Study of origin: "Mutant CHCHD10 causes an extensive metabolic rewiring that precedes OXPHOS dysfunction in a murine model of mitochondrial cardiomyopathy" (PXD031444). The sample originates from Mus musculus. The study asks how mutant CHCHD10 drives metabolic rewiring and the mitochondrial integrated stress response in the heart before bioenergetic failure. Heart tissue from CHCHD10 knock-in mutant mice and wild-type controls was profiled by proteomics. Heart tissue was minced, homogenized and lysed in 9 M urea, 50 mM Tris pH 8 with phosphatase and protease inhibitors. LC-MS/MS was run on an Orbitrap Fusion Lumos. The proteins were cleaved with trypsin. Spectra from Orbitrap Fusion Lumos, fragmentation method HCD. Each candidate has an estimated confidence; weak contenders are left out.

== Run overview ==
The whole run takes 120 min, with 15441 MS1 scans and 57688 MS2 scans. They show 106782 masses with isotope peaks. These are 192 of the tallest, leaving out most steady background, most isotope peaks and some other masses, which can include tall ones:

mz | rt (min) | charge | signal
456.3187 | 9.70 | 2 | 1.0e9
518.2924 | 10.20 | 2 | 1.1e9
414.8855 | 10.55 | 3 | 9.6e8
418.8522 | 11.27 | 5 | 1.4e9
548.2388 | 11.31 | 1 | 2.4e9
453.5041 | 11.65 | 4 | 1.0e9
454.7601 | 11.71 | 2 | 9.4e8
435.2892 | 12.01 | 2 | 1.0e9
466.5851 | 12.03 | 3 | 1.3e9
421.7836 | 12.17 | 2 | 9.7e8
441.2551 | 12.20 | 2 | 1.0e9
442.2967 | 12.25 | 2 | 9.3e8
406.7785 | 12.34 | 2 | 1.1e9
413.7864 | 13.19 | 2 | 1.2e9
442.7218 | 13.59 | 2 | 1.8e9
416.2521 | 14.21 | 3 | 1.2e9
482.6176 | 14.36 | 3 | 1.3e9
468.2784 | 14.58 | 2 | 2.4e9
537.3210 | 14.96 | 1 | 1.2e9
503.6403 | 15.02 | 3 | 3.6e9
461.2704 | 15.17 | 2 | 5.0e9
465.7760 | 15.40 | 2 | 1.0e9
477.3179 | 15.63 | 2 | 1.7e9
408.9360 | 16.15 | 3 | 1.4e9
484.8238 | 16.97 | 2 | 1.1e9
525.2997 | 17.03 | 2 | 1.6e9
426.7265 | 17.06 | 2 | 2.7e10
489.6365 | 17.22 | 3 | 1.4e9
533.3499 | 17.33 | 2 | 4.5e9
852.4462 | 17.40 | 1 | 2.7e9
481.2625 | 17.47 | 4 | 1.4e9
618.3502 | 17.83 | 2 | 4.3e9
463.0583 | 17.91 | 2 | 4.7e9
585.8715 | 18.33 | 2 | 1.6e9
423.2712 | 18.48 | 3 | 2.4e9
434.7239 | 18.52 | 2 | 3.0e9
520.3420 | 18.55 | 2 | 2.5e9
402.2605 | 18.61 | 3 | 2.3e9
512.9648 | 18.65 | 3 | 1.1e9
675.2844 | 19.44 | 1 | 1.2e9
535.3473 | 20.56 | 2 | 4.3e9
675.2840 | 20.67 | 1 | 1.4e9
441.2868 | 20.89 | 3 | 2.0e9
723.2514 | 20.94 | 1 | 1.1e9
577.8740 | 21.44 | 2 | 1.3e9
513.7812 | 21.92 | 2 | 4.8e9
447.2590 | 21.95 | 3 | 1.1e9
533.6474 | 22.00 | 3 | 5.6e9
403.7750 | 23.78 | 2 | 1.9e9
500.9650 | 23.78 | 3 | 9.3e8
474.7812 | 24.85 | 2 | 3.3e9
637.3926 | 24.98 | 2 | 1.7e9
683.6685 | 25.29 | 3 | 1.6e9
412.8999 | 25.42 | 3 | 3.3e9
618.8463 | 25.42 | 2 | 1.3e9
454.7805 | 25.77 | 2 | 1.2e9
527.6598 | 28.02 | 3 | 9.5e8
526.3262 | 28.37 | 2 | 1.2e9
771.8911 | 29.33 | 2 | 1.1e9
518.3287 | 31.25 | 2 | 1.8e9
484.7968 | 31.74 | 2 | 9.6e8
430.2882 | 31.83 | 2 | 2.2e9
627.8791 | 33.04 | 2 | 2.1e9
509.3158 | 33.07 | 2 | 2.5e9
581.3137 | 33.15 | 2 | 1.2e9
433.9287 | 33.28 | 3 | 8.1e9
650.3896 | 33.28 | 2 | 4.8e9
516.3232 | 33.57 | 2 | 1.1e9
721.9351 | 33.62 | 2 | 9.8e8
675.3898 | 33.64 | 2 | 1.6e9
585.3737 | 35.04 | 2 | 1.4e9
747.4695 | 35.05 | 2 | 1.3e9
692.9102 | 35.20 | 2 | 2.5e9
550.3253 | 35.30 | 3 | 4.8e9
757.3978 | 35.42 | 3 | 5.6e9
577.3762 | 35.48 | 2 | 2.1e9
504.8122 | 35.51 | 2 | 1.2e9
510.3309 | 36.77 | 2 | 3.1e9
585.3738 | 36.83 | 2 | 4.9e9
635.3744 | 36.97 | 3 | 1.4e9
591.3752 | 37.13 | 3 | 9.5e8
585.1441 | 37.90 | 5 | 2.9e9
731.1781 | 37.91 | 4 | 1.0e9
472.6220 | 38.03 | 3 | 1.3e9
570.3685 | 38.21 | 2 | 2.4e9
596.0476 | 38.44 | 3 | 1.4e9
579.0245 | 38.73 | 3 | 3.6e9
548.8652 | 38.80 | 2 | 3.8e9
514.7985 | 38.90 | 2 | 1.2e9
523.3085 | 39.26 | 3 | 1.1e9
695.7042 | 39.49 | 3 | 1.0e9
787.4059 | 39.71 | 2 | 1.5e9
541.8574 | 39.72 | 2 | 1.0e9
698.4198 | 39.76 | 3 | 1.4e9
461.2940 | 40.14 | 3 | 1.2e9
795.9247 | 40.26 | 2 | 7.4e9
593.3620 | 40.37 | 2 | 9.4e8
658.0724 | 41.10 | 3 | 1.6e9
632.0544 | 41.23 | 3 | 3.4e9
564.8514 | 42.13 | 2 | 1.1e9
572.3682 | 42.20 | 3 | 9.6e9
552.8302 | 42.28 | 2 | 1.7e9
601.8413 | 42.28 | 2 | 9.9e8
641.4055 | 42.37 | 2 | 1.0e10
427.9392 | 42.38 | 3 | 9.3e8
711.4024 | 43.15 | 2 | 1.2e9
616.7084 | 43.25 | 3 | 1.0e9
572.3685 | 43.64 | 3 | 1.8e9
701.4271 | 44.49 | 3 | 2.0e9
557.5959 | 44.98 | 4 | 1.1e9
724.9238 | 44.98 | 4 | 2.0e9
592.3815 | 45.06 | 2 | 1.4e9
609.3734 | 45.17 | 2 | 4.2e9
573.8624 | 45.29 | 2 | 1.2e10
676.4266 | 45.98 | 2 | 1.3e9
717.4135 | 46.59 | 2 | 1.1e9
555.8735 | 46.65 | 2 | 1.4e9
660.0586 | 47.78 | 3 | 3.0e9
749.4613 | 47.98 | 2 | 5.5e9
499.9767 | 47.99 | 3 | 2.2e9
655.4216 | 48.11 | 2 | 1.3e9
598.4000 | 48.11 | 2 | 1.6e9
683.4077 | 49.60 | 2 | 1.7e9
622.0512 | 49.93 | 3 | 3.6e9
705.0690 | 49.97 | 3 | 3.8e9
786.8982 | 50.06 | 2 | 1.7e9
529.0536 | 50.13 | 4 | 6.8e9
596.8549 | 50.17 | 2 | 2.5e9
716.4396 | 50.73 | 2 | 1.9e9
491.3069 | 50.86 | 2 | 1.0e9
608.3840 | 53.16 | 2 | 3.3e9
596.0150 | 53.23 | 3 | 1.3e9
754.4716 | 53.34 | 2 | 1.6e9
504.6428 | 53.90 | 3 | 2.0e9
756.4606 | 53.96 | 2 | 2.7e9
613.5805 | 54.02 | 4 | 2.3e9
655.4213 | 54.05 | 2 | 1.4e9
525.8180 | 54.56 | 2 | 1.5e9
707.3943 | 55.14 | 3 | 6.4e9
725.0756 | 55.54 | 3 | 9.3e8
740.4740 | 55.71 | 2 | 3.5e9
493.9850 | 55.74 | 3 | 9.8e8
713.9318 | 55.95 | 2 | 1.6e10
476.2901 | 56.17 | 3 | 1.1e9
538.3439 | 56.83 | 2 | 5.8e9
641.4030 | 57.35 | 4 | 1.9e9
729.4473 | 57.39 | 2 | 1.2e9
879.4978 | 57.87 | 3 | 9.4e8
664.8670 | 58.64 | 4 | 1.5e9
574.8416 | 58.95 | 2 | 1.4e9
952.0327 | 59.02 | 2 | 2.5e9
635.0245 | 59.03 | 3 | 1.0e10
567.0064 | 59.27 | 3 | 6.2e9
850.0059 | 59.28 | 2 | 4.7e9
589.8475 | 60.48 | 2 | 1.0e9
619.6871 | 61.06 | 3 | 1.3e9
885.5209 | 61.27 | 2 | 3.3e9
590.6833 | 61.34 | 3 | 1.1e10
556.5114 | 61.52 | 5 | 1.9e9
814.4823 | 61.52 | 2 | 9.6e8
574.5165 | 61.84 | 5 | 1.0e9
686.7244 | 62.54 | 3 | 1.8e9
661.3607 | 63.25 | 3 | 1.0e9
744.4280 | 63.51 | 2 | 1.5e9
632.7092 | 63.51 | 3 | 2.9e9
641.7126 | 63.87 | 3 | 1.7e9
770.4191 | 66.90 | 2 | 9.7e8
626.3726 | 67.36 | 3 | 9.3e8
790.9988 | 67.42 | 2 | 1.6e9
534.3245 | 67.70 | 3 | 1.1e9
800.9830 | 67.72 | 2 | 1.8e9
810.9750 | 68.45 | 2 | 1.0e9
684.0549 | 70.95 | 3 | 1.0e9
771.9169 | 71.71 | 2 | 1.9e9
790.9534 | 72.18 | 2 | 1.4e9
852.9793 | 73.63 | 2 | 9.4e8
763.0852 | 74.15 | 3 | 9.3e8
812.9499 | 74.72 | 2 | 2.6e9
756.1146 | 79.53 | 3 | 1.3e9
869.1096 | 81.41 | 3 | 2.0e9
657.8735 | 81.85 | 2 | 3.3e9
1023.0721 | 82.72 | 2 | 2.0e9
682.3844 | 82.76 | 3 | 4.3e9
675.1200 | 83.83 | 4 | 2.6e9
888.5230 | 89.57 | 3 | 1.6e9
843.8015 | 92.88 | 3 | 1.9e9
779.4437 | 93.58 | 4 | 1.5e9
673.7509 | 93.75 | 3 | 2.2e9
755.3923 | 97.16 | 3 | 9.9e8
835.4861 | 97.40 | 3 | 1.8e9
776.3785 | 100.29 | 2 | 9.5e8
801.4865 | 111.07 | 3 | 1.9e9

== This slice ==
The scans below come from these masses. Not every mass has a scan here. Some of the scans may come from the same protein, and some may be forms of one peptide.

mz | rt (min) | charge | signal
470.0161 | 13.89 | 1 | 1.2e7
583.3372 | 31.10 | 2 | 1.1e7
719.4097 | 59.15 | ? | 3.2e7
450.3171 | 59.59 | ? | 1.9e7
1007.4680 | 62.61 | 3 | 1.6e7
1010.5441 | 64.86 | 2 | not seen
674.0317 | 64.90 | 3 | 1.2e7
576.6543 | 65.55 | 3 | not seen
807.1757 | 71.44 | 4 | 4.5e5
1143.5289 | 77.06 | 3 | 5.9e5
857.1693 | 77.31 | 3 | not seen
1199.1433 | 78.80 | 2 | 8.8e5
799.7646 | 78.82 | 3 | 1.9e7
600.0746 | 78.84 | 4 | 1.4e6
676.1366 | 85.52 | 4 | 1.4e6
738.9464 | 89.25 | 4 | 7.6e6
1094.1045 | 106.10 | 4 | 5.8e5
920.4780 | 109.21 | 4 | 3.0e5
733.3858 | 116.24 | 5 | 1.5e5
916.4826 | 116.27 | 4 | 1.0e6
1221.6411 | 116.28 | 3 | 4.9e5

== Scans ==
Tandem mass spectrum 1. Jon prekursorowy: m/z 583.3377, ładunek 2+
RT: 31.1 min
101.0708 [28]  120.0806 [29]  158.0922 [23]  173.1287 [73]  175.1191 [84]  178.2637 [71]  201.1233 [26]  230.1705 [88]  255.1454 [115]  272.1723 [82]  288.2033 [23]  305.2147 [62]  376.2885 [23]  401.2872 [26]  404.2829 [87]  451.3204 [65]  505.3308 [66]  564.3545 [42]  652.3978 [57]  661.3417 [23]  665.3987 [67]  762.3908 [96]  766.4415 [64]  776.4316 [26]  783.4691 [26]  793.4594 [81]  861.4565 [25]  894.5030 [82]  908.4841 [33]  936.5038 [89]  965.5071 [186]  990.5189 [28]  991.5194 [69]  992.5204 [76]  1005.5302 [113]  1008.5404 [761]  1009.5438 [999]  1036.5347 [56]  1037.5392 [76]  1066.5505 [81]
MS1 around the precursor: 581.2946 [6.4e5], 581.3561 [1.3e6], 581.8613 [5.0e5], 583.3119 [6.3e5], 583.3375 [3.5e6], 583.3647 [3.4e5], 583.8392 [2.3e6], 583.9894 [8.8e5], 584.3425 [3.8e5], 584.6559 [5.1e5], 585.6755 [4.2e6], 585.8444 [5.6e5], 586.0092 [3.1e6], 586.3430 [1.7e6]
Peptide matches:
  [TMTpro]-VTFNQPR 99%
Protein: Latent-transforming growth factor beta-binding protein 4 (Ltbp4, Q8K4G1)
Fragment assignments: y2-NH3 = 255.1454; y6 = 762.3908; b1 = 404.2829; y1 = 175.1191; y2 = 272.1723; b5 = 894.5030; b2 = 505.3308; b4 = 766.4415; tag ion = 305.2147; b3 = 652.3978; immonium F = 120.0806; immonium Q = 101.0708; a1 = 376.2885; y5 = 661.3417; y1-NH3 = 158.0922

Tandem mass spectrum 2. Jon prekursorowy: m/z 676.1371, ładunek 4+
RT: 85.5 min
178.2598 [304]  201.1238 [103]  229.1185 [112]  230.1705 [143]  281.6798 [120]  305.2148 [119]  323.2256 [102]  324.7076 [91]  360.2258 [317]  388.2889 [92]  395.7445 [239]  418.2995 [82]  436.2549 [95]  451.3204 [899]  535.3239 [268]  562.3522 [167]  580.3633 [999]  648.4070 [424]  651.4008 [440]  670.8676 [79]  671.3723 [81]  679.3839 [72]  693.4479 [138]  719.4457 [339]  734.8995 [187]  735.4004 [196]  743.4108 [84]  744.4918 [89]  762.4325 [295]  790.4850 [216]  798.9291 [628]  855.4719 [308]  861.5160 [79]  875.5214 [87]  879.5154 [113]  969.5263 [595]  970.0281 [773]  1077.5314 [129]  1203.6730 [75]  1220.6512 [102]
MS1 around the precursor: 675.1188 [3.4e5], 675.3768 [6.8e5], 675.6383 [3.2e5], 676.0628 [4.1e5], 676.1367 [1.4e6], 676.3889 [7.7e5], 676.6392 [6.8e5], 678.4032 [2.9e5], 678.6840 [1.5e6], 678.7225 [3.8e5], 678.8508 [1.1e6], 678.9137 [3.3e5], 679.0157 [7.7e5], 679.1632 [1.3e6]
Peptide matches:
  [TMTpro]-MVLAAAGGVEHQQLLDLAQ[Deamidated]K[TMTpro] 99%
Protein: Cytochrome b-c1 complex subunit 1, mitochondrial (Uqcrc1, Q9CZ13)
Fragment assignments: y2 = 580.3633; y1 = 451.3204; b16^2 13C = 970.0281; b13^2 = 798.9291; b16^2 = 969.5263; y3 = 651.4008; b3 = 648.4070; b4 = 719.4457; b14^2 = 855.4719; b2 = 535.3239; b5 = 790.4850; b12^2 13C = 735.4004; b12^2 = 734.8995; y2-H2O = 562.3522; tag ion = 305.2148; y5 = 879.5154; int. VE = 229.1185; int. VE-CO = 201.1238; b1 = 436.2549; b11^2 13C = 671.3723; b6 = 861.5160; b11^2 = 670.8676; b10 = 1203.6730

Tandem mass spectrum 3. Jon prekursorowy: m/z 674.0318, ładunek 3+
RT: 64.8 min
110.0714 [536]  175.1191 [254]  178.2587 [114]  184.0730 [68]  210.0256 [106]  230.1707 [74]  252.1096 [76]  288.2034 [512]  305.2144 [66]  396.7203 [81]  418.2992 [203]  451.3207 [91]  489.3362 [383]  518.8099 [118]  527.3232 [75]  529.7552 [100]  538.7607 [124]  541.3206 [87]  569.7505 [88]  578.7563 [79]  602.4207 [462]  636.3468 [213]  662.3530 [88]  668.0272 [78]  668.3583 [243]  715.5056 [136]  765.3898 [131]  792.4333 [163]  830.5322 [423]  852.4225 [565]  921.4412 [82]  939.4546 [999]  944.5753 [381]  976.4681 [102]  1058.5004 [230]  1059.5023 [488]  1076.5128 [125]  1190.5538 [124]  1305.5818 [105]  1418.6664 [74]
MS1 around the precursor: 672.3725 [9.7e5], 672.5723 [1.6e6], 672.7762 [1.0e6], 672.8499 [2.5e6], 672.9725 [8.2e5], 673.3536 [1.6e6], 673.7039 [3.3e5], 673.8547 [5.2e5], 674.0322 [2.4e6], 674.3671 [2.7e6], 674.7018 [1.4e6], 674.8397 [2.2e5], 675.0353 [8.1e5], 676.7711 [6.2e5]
Peptide matches:
  [TMTpro]-LALLDNHSSEFNVTR 99%
Protein: Lon protease homolog, mitochondrial (Lonp1, Q8CGK3)
Fragment assignments: y8 = 939.4546; y7 = 852.4225; immonium H = 110.0714; b3 = 602.4207; b5 = 830.5322; b2 = 489.3362; b6 = 944.5753; y1 = 175.1191; precursor-NH3^3 = 668.3583; y9-H2O = 1058.5004; y5 = 636.3468; b1 = 418.2992; b4 = 715.5056; y6 = 765.3898; y9 = 1076.5128; y9^2 = 538.7607; y10 = 1190.5538; y11 = 1305.5818; y9-H2O^2 = 529.7552; b7^2 = 541.3206; y8-H2O = 921.4412; precursor-H2O^3 = 668.0272; int. NH = 252.1096; y12 = 1418.6664; tag ion = 305.2144

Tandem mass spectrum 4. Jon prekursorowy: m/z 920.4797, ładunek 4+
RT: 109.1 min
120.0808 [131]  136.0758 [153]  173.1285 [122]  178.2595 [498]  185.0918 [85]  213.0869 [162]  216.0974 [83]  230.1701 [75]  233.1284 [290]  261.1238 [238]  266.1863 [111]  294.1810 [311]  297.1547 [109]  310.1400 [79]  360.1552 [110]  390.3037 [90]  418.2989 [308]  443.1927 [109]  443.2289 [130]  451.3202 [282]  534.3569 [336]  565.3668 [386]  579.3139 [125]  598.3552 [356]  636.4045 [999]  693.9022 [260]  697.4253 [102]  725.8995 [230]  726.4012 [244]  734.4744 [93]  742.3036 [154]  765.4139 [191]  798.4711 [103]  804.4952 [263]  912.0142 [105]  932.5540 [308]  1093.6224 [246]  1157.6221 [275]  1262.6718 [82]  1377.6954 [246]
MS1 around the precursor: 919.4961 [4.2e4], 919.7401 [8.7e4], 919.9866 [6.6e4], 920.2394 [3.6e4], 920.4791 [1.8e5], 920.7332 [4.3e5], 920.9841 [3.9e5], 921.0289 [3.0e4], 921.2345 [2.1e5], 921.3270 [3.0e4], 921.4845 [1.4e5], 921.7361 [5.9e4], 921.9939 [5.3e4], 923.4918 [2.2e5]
Peptide matches:
  [TMTpro]-LFAPAQSQDDPYLSIYDPPVPDFTVM[Oxidation]K[TMTpro] 99%
Protein: Mannose-6-phosphate isomerase (Mpi, Q924M7)
Fragment assignments: b3 = 636.4045; b2 = 565.3668; y2 = 598.3552; y2-CH4SO = 534.3569; int. PPV = 294.1810; b6 = 932.5540; b1 = 418.2989; int. PY-CO = 233.1284; y1 = 451.3202; y7 = 1157.6221; b5 = 804.4952; y10-CH4SO^2 = 693.9022; b10 = 1377.6954; y7-CH4SO = 1093.6224; y10^2 13C = 726.4012; int. PY = 261.1238; y10^2 = 725.8995; int. DP = 213.0869; immonium Y = 136.0758; immonium F = 120.0808; y7^2 = 579.3139; int. PDF = 360.1552; int. PAQ = 297.1547; y4 = 798.4711; y3 = 697.4253; y4-CH4SO = 734.4744; a1 = 390.3037; int. DP-CO = 185.0918; int. QS = 216.0974; b9 = 1262.6718; int. DPP = 310.1400

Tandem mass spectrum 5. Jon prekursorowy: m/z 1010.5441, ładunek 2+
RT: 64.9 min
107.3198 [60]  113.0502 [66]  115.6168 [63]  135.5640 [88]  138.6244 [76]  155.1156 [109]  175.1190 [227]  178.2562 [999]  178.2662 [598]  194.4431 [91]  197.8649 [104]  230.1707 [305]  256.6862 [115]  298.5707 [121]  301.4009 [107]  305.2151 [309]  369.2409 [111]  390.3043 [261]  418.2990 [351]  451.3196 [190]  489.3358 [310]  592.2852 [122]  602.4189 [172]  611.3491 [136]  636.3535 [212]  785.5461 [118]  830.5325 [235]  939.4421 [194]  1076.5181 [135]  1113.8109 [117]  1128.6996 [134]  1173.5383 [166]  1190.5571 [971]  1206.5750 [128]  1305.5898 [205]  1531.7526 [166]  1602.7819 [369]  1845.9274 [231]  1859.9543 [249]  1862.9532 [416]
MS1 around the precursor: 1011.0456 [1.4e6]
The same neutral mass as scan 3, in a different charge state and at about the same time. The peaks in common include that scan's b3, b5, y1, y5, y8, y9, y10 and y11.
Peptide matches:
  [TMTpro]-LALLDNHSSEFNVTR 99%
Protein: Lon protease homolog, mitochondrial (Lonp1, Q8CGK3)
Fragment assignments: y10 = 1190.5571; y14 = 1602.7819; b1 = 418.2990; b2 = 489.3358; tag ion = 305.2151; a1 = 390.3043; b5 = 830.5325; y1 = 175.1190; y5 = 636.3535; y11 = 1305.5898; y8 = 939.4421; b3 = 602.4189; y13 = 1531.7526; y10-NH3 = 1173.5383; y9 = 1076.5181

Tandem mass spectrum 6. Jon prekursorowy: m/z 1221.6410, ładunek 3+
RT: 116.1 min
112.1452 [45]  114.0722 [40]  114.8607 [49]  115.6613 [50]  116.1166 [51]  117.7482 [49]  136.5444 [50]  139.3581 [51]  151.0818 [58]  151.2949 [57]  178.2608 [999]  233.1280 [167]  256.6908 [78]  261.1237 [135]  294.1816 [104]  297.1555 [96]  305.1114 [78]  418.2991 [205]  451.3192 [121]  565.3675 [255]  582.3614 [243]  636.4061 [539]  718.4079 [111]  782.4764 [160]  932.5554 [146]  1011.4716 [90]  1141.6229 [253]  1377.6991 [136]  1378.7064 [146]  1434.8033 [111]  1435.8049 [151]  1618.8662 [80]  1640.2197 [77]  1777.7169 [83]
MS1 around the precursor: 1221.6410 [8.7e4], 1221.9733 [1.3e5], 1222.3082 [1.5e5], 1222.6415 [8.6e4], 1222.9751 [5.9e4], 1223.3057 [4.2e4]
Against scan 4, this peptide measures about 15.99 Da lighter. Recurring here: scan 4's b1, b2, b3, b6, b10 and y1. Shifted by that mass: scan 4's y2 to 582.3614, y4 to 782.4764, y7 to 1141.6229.
Peptide matches:
  [TMTpro]-LFAPAQSQDDPYLSIYDPPVPDFTVMK[TMTpro] 90%
Protein: Mannose-6-phosphate isomerase (Mpi, Q924M7)
Fragment assignments: b3 = 636.4061; b2 = 565.3675; y7 = 1141.6229; y2 = 582.3614; b1 = 418.2991; int. PY-CO = 233.1280; y4 = 782.4764; y10 13C = 1435.8049; b10 13C = 1378.7064; b6 = 932.5554; b10 = 1377.6991; int. PY = 261.1237; y1 = 451.3192; y10 = 1434.8033; int. PPV = 294.1816; int. PAQ = 297.1555

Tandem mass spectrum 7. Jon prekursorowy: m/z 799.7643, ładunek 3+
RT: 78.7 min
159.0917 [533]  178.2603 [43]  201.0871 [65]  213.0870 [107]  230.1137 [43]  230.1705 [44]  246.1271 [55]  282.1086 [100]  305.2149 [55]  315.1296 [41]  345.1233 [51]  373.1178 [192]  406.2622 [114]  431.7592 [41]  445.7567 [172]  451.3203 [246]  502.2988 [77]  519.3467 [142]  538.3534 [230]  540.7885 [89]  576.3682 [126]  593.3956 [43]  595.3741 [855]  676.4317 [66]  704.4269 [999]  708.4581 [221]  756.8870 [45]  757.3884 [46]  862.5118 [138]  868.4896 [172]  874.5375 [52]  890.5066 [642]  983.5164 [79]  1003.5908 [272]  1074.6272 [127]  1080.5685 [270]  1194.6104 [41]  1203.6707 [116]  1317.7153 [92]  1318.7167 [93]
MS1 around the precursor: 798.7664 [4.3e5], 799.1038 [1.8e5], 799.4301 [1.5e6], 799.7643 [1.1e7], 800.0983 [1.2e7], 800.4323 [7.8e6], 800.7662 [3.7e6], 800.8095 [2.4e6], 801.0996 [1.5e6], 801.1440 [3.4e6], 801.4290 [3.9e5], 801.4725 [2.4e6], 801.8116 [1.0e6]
Peptide matches:
  [TMTpro]-TLGQWIAENPDC[Carbamidomethyl]LGSK[TMTpro] 99%
Protein: Mannose-6-phosphate isomerase (Mpi, Q924M7)
Fragment assignments: b4 = 704.4269; y3 = 595.3741; b5 = 890.5066; immonium W = 159.0917; b6 = 1003.5908; y7 = 1080.5685; y1 = 451.3203; y2 = 538.3534; y4 = 708.4581; int. PDC[Carbamidomethyl] = 373.1178; y5 = 868.4896; b2 = 519.3467; a5 = 862.5118; b7 = 1074.6272; b3 = 576.3682; b8 = 1203.6707; b1 = 406.2622; int. PD = 213.0870; b9 13C = 1318.7167; b9 = 1317.7153; y7^2 = 540.7885; y6 = 983.5164; a4 = 676.4317; int. AE = 201.0871; tag ion = 305.2149; y8 = 1194.6104; int. AEN = 315.1296

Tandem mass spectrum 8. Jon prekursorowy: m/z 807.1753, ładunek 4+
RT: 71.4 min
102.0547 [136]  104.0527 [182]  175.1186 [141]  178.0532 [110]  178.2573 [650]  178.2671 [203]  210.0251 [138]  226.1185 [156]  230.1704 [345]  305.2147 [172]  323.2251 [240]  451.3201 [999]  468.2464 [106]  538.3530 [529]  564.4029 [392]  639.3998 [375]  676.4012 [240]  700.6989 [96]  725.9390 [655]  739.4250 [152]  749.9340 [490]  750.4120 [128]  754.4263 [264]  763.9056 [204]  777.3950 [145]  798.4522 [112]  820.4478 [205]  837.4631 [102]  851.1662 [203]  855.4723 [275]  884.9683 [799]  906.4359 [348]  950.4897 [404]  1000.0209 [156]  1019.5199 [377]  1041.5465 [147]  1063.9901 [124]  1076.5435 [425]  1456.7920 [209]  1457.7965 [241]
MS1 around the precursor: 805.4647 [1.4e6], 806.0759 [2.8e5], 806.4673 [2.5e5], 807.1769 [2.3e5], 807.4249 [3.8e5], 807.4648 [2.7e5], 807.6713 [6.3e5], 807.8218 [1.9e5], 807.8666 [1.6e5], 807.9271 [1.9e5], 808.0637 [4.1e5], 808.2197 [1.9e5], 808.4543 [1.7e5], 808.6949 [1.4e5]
Peptide matches:
  EVEDELGPK[TMTpro]PQLEMVTEAATDTSK[TMTpro] 90%
Protein: Lon protease homolog, mitochondrial (Lonp1, Q8CGK3)
Fragment assignments: y1 = 451.3201; b13^2 = 884.9683; y2 = 538.3530; b14^2 = 950.4897; y3 = 639.3998; y5 = 855.4723; y4 = 754.4263; b12^2 = 820.4478; b11^2 = 763.9056; immonium M = 104.0527; tag ion = 305.2147; int. PQ = 226.1185; b15^2 = 1000.0209; b16-H2O^2 = 1041.5465; a1 = 102.0547; int. PQLE = 468.2464; y5-H2O = 837.4631

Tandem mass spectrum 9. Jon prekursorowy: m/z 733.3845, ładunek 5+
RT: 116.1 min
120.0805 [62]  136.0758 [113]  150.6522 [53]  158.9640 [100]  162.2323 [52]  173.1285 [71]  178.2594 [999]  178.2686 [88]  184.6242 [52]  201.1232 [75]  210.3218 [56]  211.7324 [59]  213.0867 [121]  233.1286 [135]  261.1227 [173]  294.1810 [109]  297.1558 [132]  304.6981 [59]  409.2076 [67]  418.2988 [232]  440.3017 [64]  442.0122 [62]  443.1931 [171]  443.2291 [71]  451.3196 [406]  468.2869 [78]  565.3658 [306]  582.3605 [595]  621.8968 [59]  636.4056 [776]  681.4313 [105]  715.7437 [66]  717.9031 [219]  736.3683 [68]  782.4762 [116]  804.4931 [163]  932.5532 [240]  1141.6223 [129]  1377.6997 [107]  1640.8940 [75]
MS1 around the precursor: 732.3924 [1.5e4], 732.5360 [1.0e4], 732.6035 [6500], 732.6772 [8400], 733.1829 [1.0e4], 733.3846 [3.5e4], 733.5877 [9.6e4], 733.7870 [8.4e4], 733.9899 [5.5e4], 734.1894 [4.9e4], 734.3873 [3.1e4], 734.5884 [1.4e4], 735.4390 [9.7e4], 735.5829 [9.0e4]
Same neutral mass as scan 6, at another charge and at about the same time. The peaks in common include that scan's b2, b3, b6, b10, y1, y2, y4 and y7.
Peptide matches:
  [TMTpro]-LFAPAQSQDDPYLSIYDPPVPDFTVMK[TMTpro] 90%
Protein: Mannose-6-phosphate isomerase (Mpi, Q924M7)
Fragment assignments: b3 = 636.4056; y2 = 582.3605; y1 = 451.3196; b2 = 565.3658; b6 = 932.5532; b1 = 418.2988; y10^2 = 717.9031; int. PY = 261.1227; b5 = 804.4931; int. PY-CO = 233.1286; int. PAQ = 297.1558; y7 = 1141.6223; int. DP = 213.0867; y4 = 782.4762; immonium Y = 136.0758; int. PPV = 294.1810; b10 = 1377.6997; y3 = 681.4313; int. LS = 201.1232; int. LS-CO = 173.1285; int. DPPV = 409.2076; immonium F = 120.0805

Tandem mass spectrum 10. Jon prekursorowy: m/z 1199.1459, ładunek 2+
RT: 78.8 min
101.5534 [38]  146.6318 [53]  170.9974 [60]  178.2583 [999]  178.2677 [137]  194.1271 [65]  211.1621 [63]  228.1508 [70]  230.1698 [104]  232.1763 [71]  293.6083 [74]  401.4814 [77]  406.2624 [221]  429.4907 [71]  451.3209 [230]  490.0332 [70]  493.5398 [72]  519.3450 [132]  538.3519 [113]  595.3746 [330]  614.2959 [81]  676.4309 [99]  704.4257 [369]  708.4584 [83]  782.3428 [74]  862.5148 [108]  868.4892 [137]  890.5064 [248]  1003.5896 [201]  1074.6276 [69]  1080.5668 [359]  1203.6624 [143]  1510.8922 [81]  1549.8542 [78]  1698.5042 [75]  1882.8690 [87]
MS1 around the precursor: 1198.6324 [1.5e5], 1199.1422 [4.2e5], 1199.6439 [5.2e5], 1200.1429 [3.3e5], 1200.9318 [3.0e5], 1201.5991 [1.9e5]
Same neutral mass as scan 7, at another charge and at about the same time. Recurring here: that scan's b7, b8, y1, y2, y3, y4, y5 and y7.
Peptide matches:
  [TMTpro]-TLGQWIAENPDC[Carbamidomethyl]LGSK[TMTpro] 99%
Protein: Mannose-6-phosphate isomerase (Mpi, Q924M7)
Fragment assignments: b4 = 704.4257; y7 = 1080.5668; y3 = 595.3746; b5 = 890.5064; y1 = 451.3209; b1 = 406.2624; b6 = 1003.5896; b8 = 1203.6624; y5 = 868.4892; b2 = 519.3450; y2 = 538.3519; a5 = 862.5148; a4 = 676.4309; y4 = 708.4584; b7 = 1074.6276

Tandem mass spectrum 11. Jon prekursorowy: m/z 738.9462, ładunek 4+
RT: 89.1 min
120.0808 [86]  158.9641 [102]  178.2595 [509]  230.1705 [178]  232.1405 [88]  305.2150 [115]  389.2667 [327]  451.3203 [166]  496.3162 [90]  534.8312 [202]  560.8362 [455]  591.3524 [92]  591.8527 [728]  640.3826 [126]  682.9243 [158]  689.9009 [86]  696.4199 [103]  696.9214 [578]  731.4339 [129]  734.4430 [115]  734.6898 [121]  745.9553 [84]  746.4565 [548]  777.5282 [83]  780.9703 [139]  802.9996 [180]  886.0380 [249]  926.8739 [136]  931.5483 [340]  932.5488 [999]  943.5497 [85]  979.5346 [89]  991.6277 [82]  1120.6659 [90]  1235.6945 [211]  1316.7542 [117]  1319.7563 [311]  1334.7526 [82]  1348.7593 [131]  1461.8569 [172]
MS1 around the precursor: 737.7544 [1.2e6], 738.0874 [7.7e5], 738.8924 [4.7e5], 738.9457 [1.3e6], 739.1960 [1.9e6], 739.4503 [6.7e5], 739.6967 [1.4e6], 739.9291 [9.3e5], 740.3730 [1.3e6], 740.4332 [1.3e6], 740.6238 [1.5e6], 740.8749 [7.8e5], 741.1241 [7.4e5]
Peptide matches:
  [TMTpro]-TK[TMTpro]TENPLVLIDEVDK[TMTpro]IGR 99%
Protein: Lon protease homolog, mitochondrial (Lonp1, Q8CGK3)
Fragment assignments: b5^2 = 591.8527; b7^2 = 696.9214; b8^2 = 746.4565; y7^2 = 560.8362; y4^2 = 389.2667; y13^2 = 886.0380; y8 = 1235.6945; b4^2 = 534.8312; b9^2 = 802.9996; y10 = 1461.8569; y11^2 = 780.9703; y10^2 = 731.4339; b6^2 = 640.3826; precursor-NH3^4 = 734.6898; tag ion = 305.2150; precursor-H2O^4 = 734.4430; y7 = 1120.6659; y6^2 = 496.3162; y2 = 232.1405; y4 = 777.5282; y6 = 991.6277

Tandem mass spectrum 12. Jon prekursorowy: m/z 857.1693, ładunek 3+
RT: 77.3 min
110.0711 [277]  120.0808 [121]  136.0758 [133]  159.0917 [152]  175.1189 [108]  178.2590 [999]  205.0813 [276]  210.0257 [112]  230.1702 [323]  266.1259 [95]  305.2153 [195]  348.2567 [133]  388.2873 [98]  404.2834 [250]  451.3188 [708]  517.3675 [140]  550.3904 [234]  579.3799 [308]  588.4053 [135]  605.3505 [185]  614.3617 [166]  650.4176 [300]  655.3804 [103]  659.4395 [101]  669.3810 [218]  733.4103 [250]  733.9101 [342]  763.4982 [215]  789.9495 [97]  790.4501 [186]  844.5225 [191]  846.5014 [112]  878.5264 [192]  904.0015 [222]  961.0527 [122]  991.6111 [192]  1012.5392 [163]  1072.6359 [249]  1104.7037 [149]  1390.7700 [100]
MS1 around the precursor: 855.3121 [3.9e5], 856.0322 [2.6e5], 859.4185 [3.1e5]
Peptide matches:
  [TMTpro]-VLAAAGGVEHQQLLDLAQK[TMTpro] 99%
Protein: Cytochrome b-c1 complex subunit 1, mitochondrial (Uqcrc1, Q9CZ13)
Fragment assignments: y1 = 451.3188; b12^2 13C = 733.9101; y2 = 579.3799; y3 = 650.4176; immonium H = 110.0711; b12^2 = 733.4103; b1 = 404.2834; b9 = 1072.6359; b15^2 = 904.0015; b11^2 = 669.3810; y4 = 763.4982; tag ion = 305.2153; y6 = 991.6111; y5 = 878.5264; b7 = 844.5225; b10^2 = 605.3505; y7 = 1104.7037; b2 = 517.3675; b3 = 588.4053; b14^2 = 846.5014; b4 = 659.4395; b13^2 = 789.9495; int. HQ = 266.1259

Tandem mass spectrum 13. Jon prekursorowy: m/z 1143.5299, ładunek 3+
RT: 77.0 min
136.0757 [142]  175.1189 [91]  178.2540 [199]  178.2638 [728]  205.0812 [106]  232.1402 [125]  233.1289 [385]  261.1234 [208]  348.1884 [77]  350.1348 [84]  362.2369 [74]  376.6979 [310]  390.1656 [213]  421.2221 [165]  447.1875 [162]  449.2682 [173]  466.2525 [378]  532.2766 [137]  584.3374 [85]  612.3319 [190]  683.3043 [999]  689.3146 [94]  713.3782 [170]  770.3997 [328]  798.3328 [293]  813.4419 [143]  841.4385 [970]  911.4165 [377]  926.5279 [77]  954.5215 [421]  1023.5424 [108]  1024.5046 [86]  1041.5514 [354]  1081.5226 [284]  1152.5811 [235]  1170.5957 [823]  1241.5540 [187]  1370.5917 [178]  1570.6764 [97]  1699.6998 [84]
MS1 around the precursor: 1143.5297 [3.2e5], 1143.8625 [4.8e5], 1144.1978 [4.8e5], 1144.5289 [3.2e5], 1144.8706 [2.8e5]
Peptide matches:
  [TMTpro]-GSYTGALSEPYEGLEAEEC[Carbamidomethyl]GILDGC[Carbamidomethyl]PHGR 99%
Protein: Latent-transforming growth factor beta-binding protein 4 (Ltbp4, Q8K4G1)
Fragment assignments: y6 = 683.3043; b6 = 841.4385; b9 = 1170.5957; b7 = 954.5215; int. PY-CO = 233.1289; y4 = 466.2525; y8 = 911.4165; b8 = 1041.5514; b5 = 770.3997; y7 = 798.3328; y10 = 1081.5226; b9-H2O = 1152.5811; int. EPY = 390.1656; int. PY = 261.1234; b3 = 612.3319; y11 = 1241.5540; y12 = 1370.5917; b2 = 449.2682; b4 = 713.3782; int. PYEG = 447.1875; a6 = 813.4419; immonium Y = 136.0757; y2 = 232.1402; b8-H2O = 1023.5424; y14 = 1570.6764; int. PYEGLE = 689.3146; y1 = 175.1189; y9 = 1024.5046; a3 = 584.3374; int. YEG = 350.1348; a7 = 926.5279; b1 = 362.2369

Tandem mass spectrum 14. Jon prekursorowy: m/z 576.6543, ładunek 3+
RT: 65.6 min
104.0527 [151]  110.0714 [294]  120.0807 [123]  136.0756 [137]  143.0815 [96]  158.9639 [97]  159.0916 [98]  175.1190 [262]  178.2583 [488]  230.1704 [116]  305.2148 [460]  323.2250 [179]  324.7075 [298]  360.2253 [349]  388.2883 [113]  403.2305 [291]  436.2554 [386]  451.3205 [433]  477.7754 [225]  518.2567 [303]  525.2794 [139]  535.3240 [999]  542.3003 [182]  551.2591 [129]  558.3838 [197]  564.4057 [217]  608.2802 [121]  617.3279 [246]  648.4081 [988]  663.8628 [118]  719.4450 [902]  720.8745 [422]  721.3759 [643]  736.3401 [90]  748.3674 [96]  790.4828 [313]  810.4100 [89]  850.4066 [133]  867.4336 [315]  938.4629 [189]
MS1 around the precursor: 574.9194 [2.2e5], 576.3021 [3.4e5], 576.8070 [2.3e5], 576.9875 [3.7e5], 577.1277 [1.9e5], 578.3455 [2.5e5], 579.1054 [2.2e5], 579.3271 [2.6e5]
Compared with scan 2, the neutral mass is about 973.58 Da lighter. Shared peaks include that scan's b1, b2, b3, b4 and b5.
Peptide matches:
  [TMTpro]-MVLAAAGGVEHQQL 99%
Protein: Cytochrome b-c1 complex subunit 1, mitochondrial (Uqcrc1, Q9CZ13)
Fragment assignments: b2 = 535.3240; b3 = 648.4081; b4 = 719.4450; tag ion = 305.2148; b1 = 436.2554; y8 = 867.4336; b5 = 790.4828; immonium H = 110.0714; y9 = 938.4629; immonium M = 104.0527; y4 = 525.2794; y8-NH3 = 850.4066; int. AA = 143.0815; y7 = 810.4100

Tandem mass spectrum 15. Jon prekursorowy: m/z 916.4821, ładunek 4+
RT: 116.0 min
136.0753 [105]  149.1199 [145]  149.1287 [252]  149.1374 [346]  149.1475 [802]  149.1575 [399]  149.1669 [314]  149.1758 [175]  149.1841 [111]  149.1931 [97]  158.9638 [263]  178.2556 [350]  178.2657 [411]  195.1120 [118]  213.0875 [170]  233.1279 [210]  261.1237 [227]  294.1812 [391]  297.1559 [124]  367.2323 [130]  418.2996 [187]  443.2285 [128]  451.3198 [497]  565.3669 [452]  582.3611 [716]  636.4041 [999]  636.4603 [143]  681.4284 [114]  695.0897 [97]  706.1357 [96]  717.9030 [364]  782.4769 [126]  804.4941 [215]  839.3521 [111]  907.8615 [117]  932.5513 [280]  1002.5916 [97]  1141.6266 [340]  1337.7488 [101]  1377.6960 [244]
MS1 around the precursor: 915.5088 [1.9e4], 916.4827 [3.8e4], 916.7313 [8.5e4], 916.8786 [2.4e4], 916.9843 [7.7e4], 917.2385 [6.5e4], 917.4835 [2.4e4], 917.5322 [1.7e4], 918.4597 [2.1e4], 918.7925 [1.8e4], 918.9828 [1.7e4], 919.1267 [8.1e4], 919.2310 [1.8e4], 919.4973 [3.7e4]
Same neutral mass as scan 6, at another charge and at about the same time. Recurring here: scan 6's b2, b3, b6, b10, y1, y2, y4 and y7.
Peptide matches:
  [TMTpro]-LFAPAQSQDDPYLSIYDPPVPDFTVMK[TMTpro] 99%
Protein: Mannose-6-phosphate isomerase (Mpi, Q924M7)
Fragment assignments: b3 = 636.4041; y2 = 582.3611; y1 = 451.3198; b2 = 565.3669; int. PPV = 294.1812; y10^2 = 717.9030; y7 = 1141.6266; b6 = 932.5513; b10 = 1377.6960; int. PY = 261.1237; b5 = 804.4941; int. PY-CO = 233.1279; b1 = 418.2996; int. DP = 213.0875; y4 = 782.4769; int. PAQ = 297.1559; int. PP = 195.1120; y3 = 681.4284; immonium Y = 136.0753; y9 = 1337.7488

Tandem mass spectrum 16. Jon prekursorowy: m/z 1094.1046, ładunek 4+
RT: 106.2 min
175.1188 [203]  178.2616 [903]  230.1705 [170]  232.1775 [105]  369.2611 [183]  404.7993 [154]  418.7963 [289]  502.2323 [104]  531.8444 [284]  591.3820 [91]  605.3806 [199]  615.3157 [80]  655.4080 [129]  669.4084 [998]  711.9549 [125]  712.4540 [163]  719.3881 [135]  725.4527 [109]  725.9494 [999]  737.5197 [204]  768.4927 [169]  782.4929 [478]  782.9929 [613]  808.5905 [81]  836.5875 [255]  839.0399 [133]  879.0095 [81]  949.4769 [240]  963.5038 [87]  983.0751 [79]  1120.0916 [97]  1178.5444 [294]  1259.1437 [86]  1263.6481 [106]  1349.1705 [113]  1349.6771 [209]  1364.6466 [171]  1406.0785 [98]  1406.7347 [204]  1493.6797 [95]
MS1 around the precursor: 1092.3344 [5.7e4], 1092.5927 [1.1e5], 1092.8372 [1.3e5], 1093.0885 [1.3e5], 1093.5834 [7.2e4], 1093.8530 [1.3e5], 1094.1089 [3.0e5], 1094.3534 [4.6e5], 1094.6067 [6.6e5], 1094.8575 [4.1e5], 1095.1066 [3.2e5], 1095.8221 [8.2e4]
Peptide matches:
  [TMTpro]-K[TMTpro]VPEFQLLIGDDATAQLK[TMTpro]ESVGGDTEAMASALR 90%
Protein: Mannose-6-phosphate isomerase (Mpi, Q924M7)
Fragment assignments: b7^2 = 725.9494; b6^2 = 669.4084; b8^2 13C = 782.9929; b8^2 = 782.4929; y12 = 1178.5444; b2^2 = 418.7963; b4^2 = 531.8444; b2 = 836.5875; y9 = 949.4769; y24^2 13C = 1349.6771; b1 = 737.5197; y1 = 175.1188; b5^2 = 605.3806; b1^2 = 369.2611; y14 = 1364.6466; y7 = 719.3881; b9^2 = 839.0399; y24^2 = 1349.1705; int. PEFQ = 502.2323; y15 = 1493.6797; y16^2 = 963.5038; a2 = 808.5905; int. PEFQL = 615.3157

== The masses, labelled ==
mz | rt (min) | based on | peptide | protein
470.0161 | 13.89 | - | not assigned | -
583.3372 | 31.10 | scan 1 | [TMTpro]-VTFNQPR | Ltbp4
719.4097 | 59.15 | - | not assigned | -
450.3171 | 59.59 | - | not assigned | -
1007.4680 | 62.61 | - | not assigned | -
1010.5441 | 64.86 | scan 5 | [TMTpro]-LALLDNHSSEFNVTR | Lonp1
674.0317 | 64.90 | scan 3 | [TMTpro]-LALLDNHSSEFNVTR | Lonp1
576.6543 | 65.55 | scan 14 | [TMTpro]-MVLAAAGGVEHQQL | Uqcrc1
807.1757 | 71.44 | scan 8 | EVEDELGPK[TMTpro]PQLEMVTEAATDTSK[TMTpro] | Lonp1
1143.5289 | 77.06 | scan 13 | [TMTpro]-GSYTGALSEPYEGLEAEEC[Carbamidomethyl]GILDGC[Carbamidomethyl]PHGR | Ltbp4
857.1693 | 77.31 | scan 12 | [TMTpro]-VLAAAGGVEHQQLLDLAQK[TMTpro] | Uqcrc1
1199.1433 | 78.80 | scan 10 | [TMTpro]-TLGQWIAENPDC[Carbamidomethyl]LGSK[TMTpro] | Mpi
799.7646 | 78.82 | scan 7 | [TMTpro]-TLGQWIAENPDC[Carbamidomethyl]LGSK[TMTpro] | Mpi
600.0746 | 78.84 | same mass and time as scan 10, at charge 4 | [TMTpro]-TLGQWIAENPDC[Carbamidomethyl]LGSK[TMTpro] | Mpi
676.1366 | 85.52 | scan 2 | [TMTpro]-MVLAAAGGVEHQQLLDLAQ[Deamidated]K[TMTpro] | Uqcrc1
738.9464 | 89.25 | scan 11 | [TMTpro]-TK[TMTpro]TENPLVLIDEVDK[TMTpro]IGR | Lonp1
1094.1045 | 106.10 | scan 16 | [TMTpro]-K[TMTpro]VPEFQLLIGDDATAQLK[TMTpro]ESVGGDTEAMASALR | Mpi
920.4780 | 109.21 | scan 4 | [TMTpro]-LFAPAQSQDDPYLSIYDPPVPDFTVM[Oxidation]K[TMTpro] | Mpi
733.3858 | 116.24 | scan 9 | [TMTpro]-LFAPAQSQDDPYLSIYDPPVPDFTVMK[TMTpro] | Mpi
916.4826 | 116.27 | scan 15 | [TMTpro]-LFAPAQSQDDPYLSIYDPPVPDFTVMK[TMTpro] | Mpi
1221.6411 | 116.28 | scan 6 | [TMTpro]-LFAPAQSQDDPYLSIYDPPVPDFTVMK[TMTpro] | Mpi

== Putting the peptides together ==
- Scans 1 and 13: 2 peptides of Latent-transforming growth factor beta-binding protein 4 (Ltbp4, Q8K4G1). These scans cover residues 485-491 and 1561-1589 of its 1666 residues.
- Scans 2, 12 and 14: 3 peptides of Cytochrome b-c1 complex subunit 1, mitochondrial (Uqcrc1, Q9CZ13). These scans cover residues 229-248 of its 480 residues.
- Scans 3, 5, 8 and 11: 3 peptides of Lon protease homolog, mitochondrial (Lonp1, Q8CGK3). These scans cover residues 234-257, 434-448 and 569-586 of its 949 residues.
- Scans 4, 6, 7, 9, 10, 15 and 16: 3 peptides of Mannose-6-phosphate isomerase (Mpi, Q924M7). These scans cover residues 70-85, 163-195 and 323-349 of its 423 residues.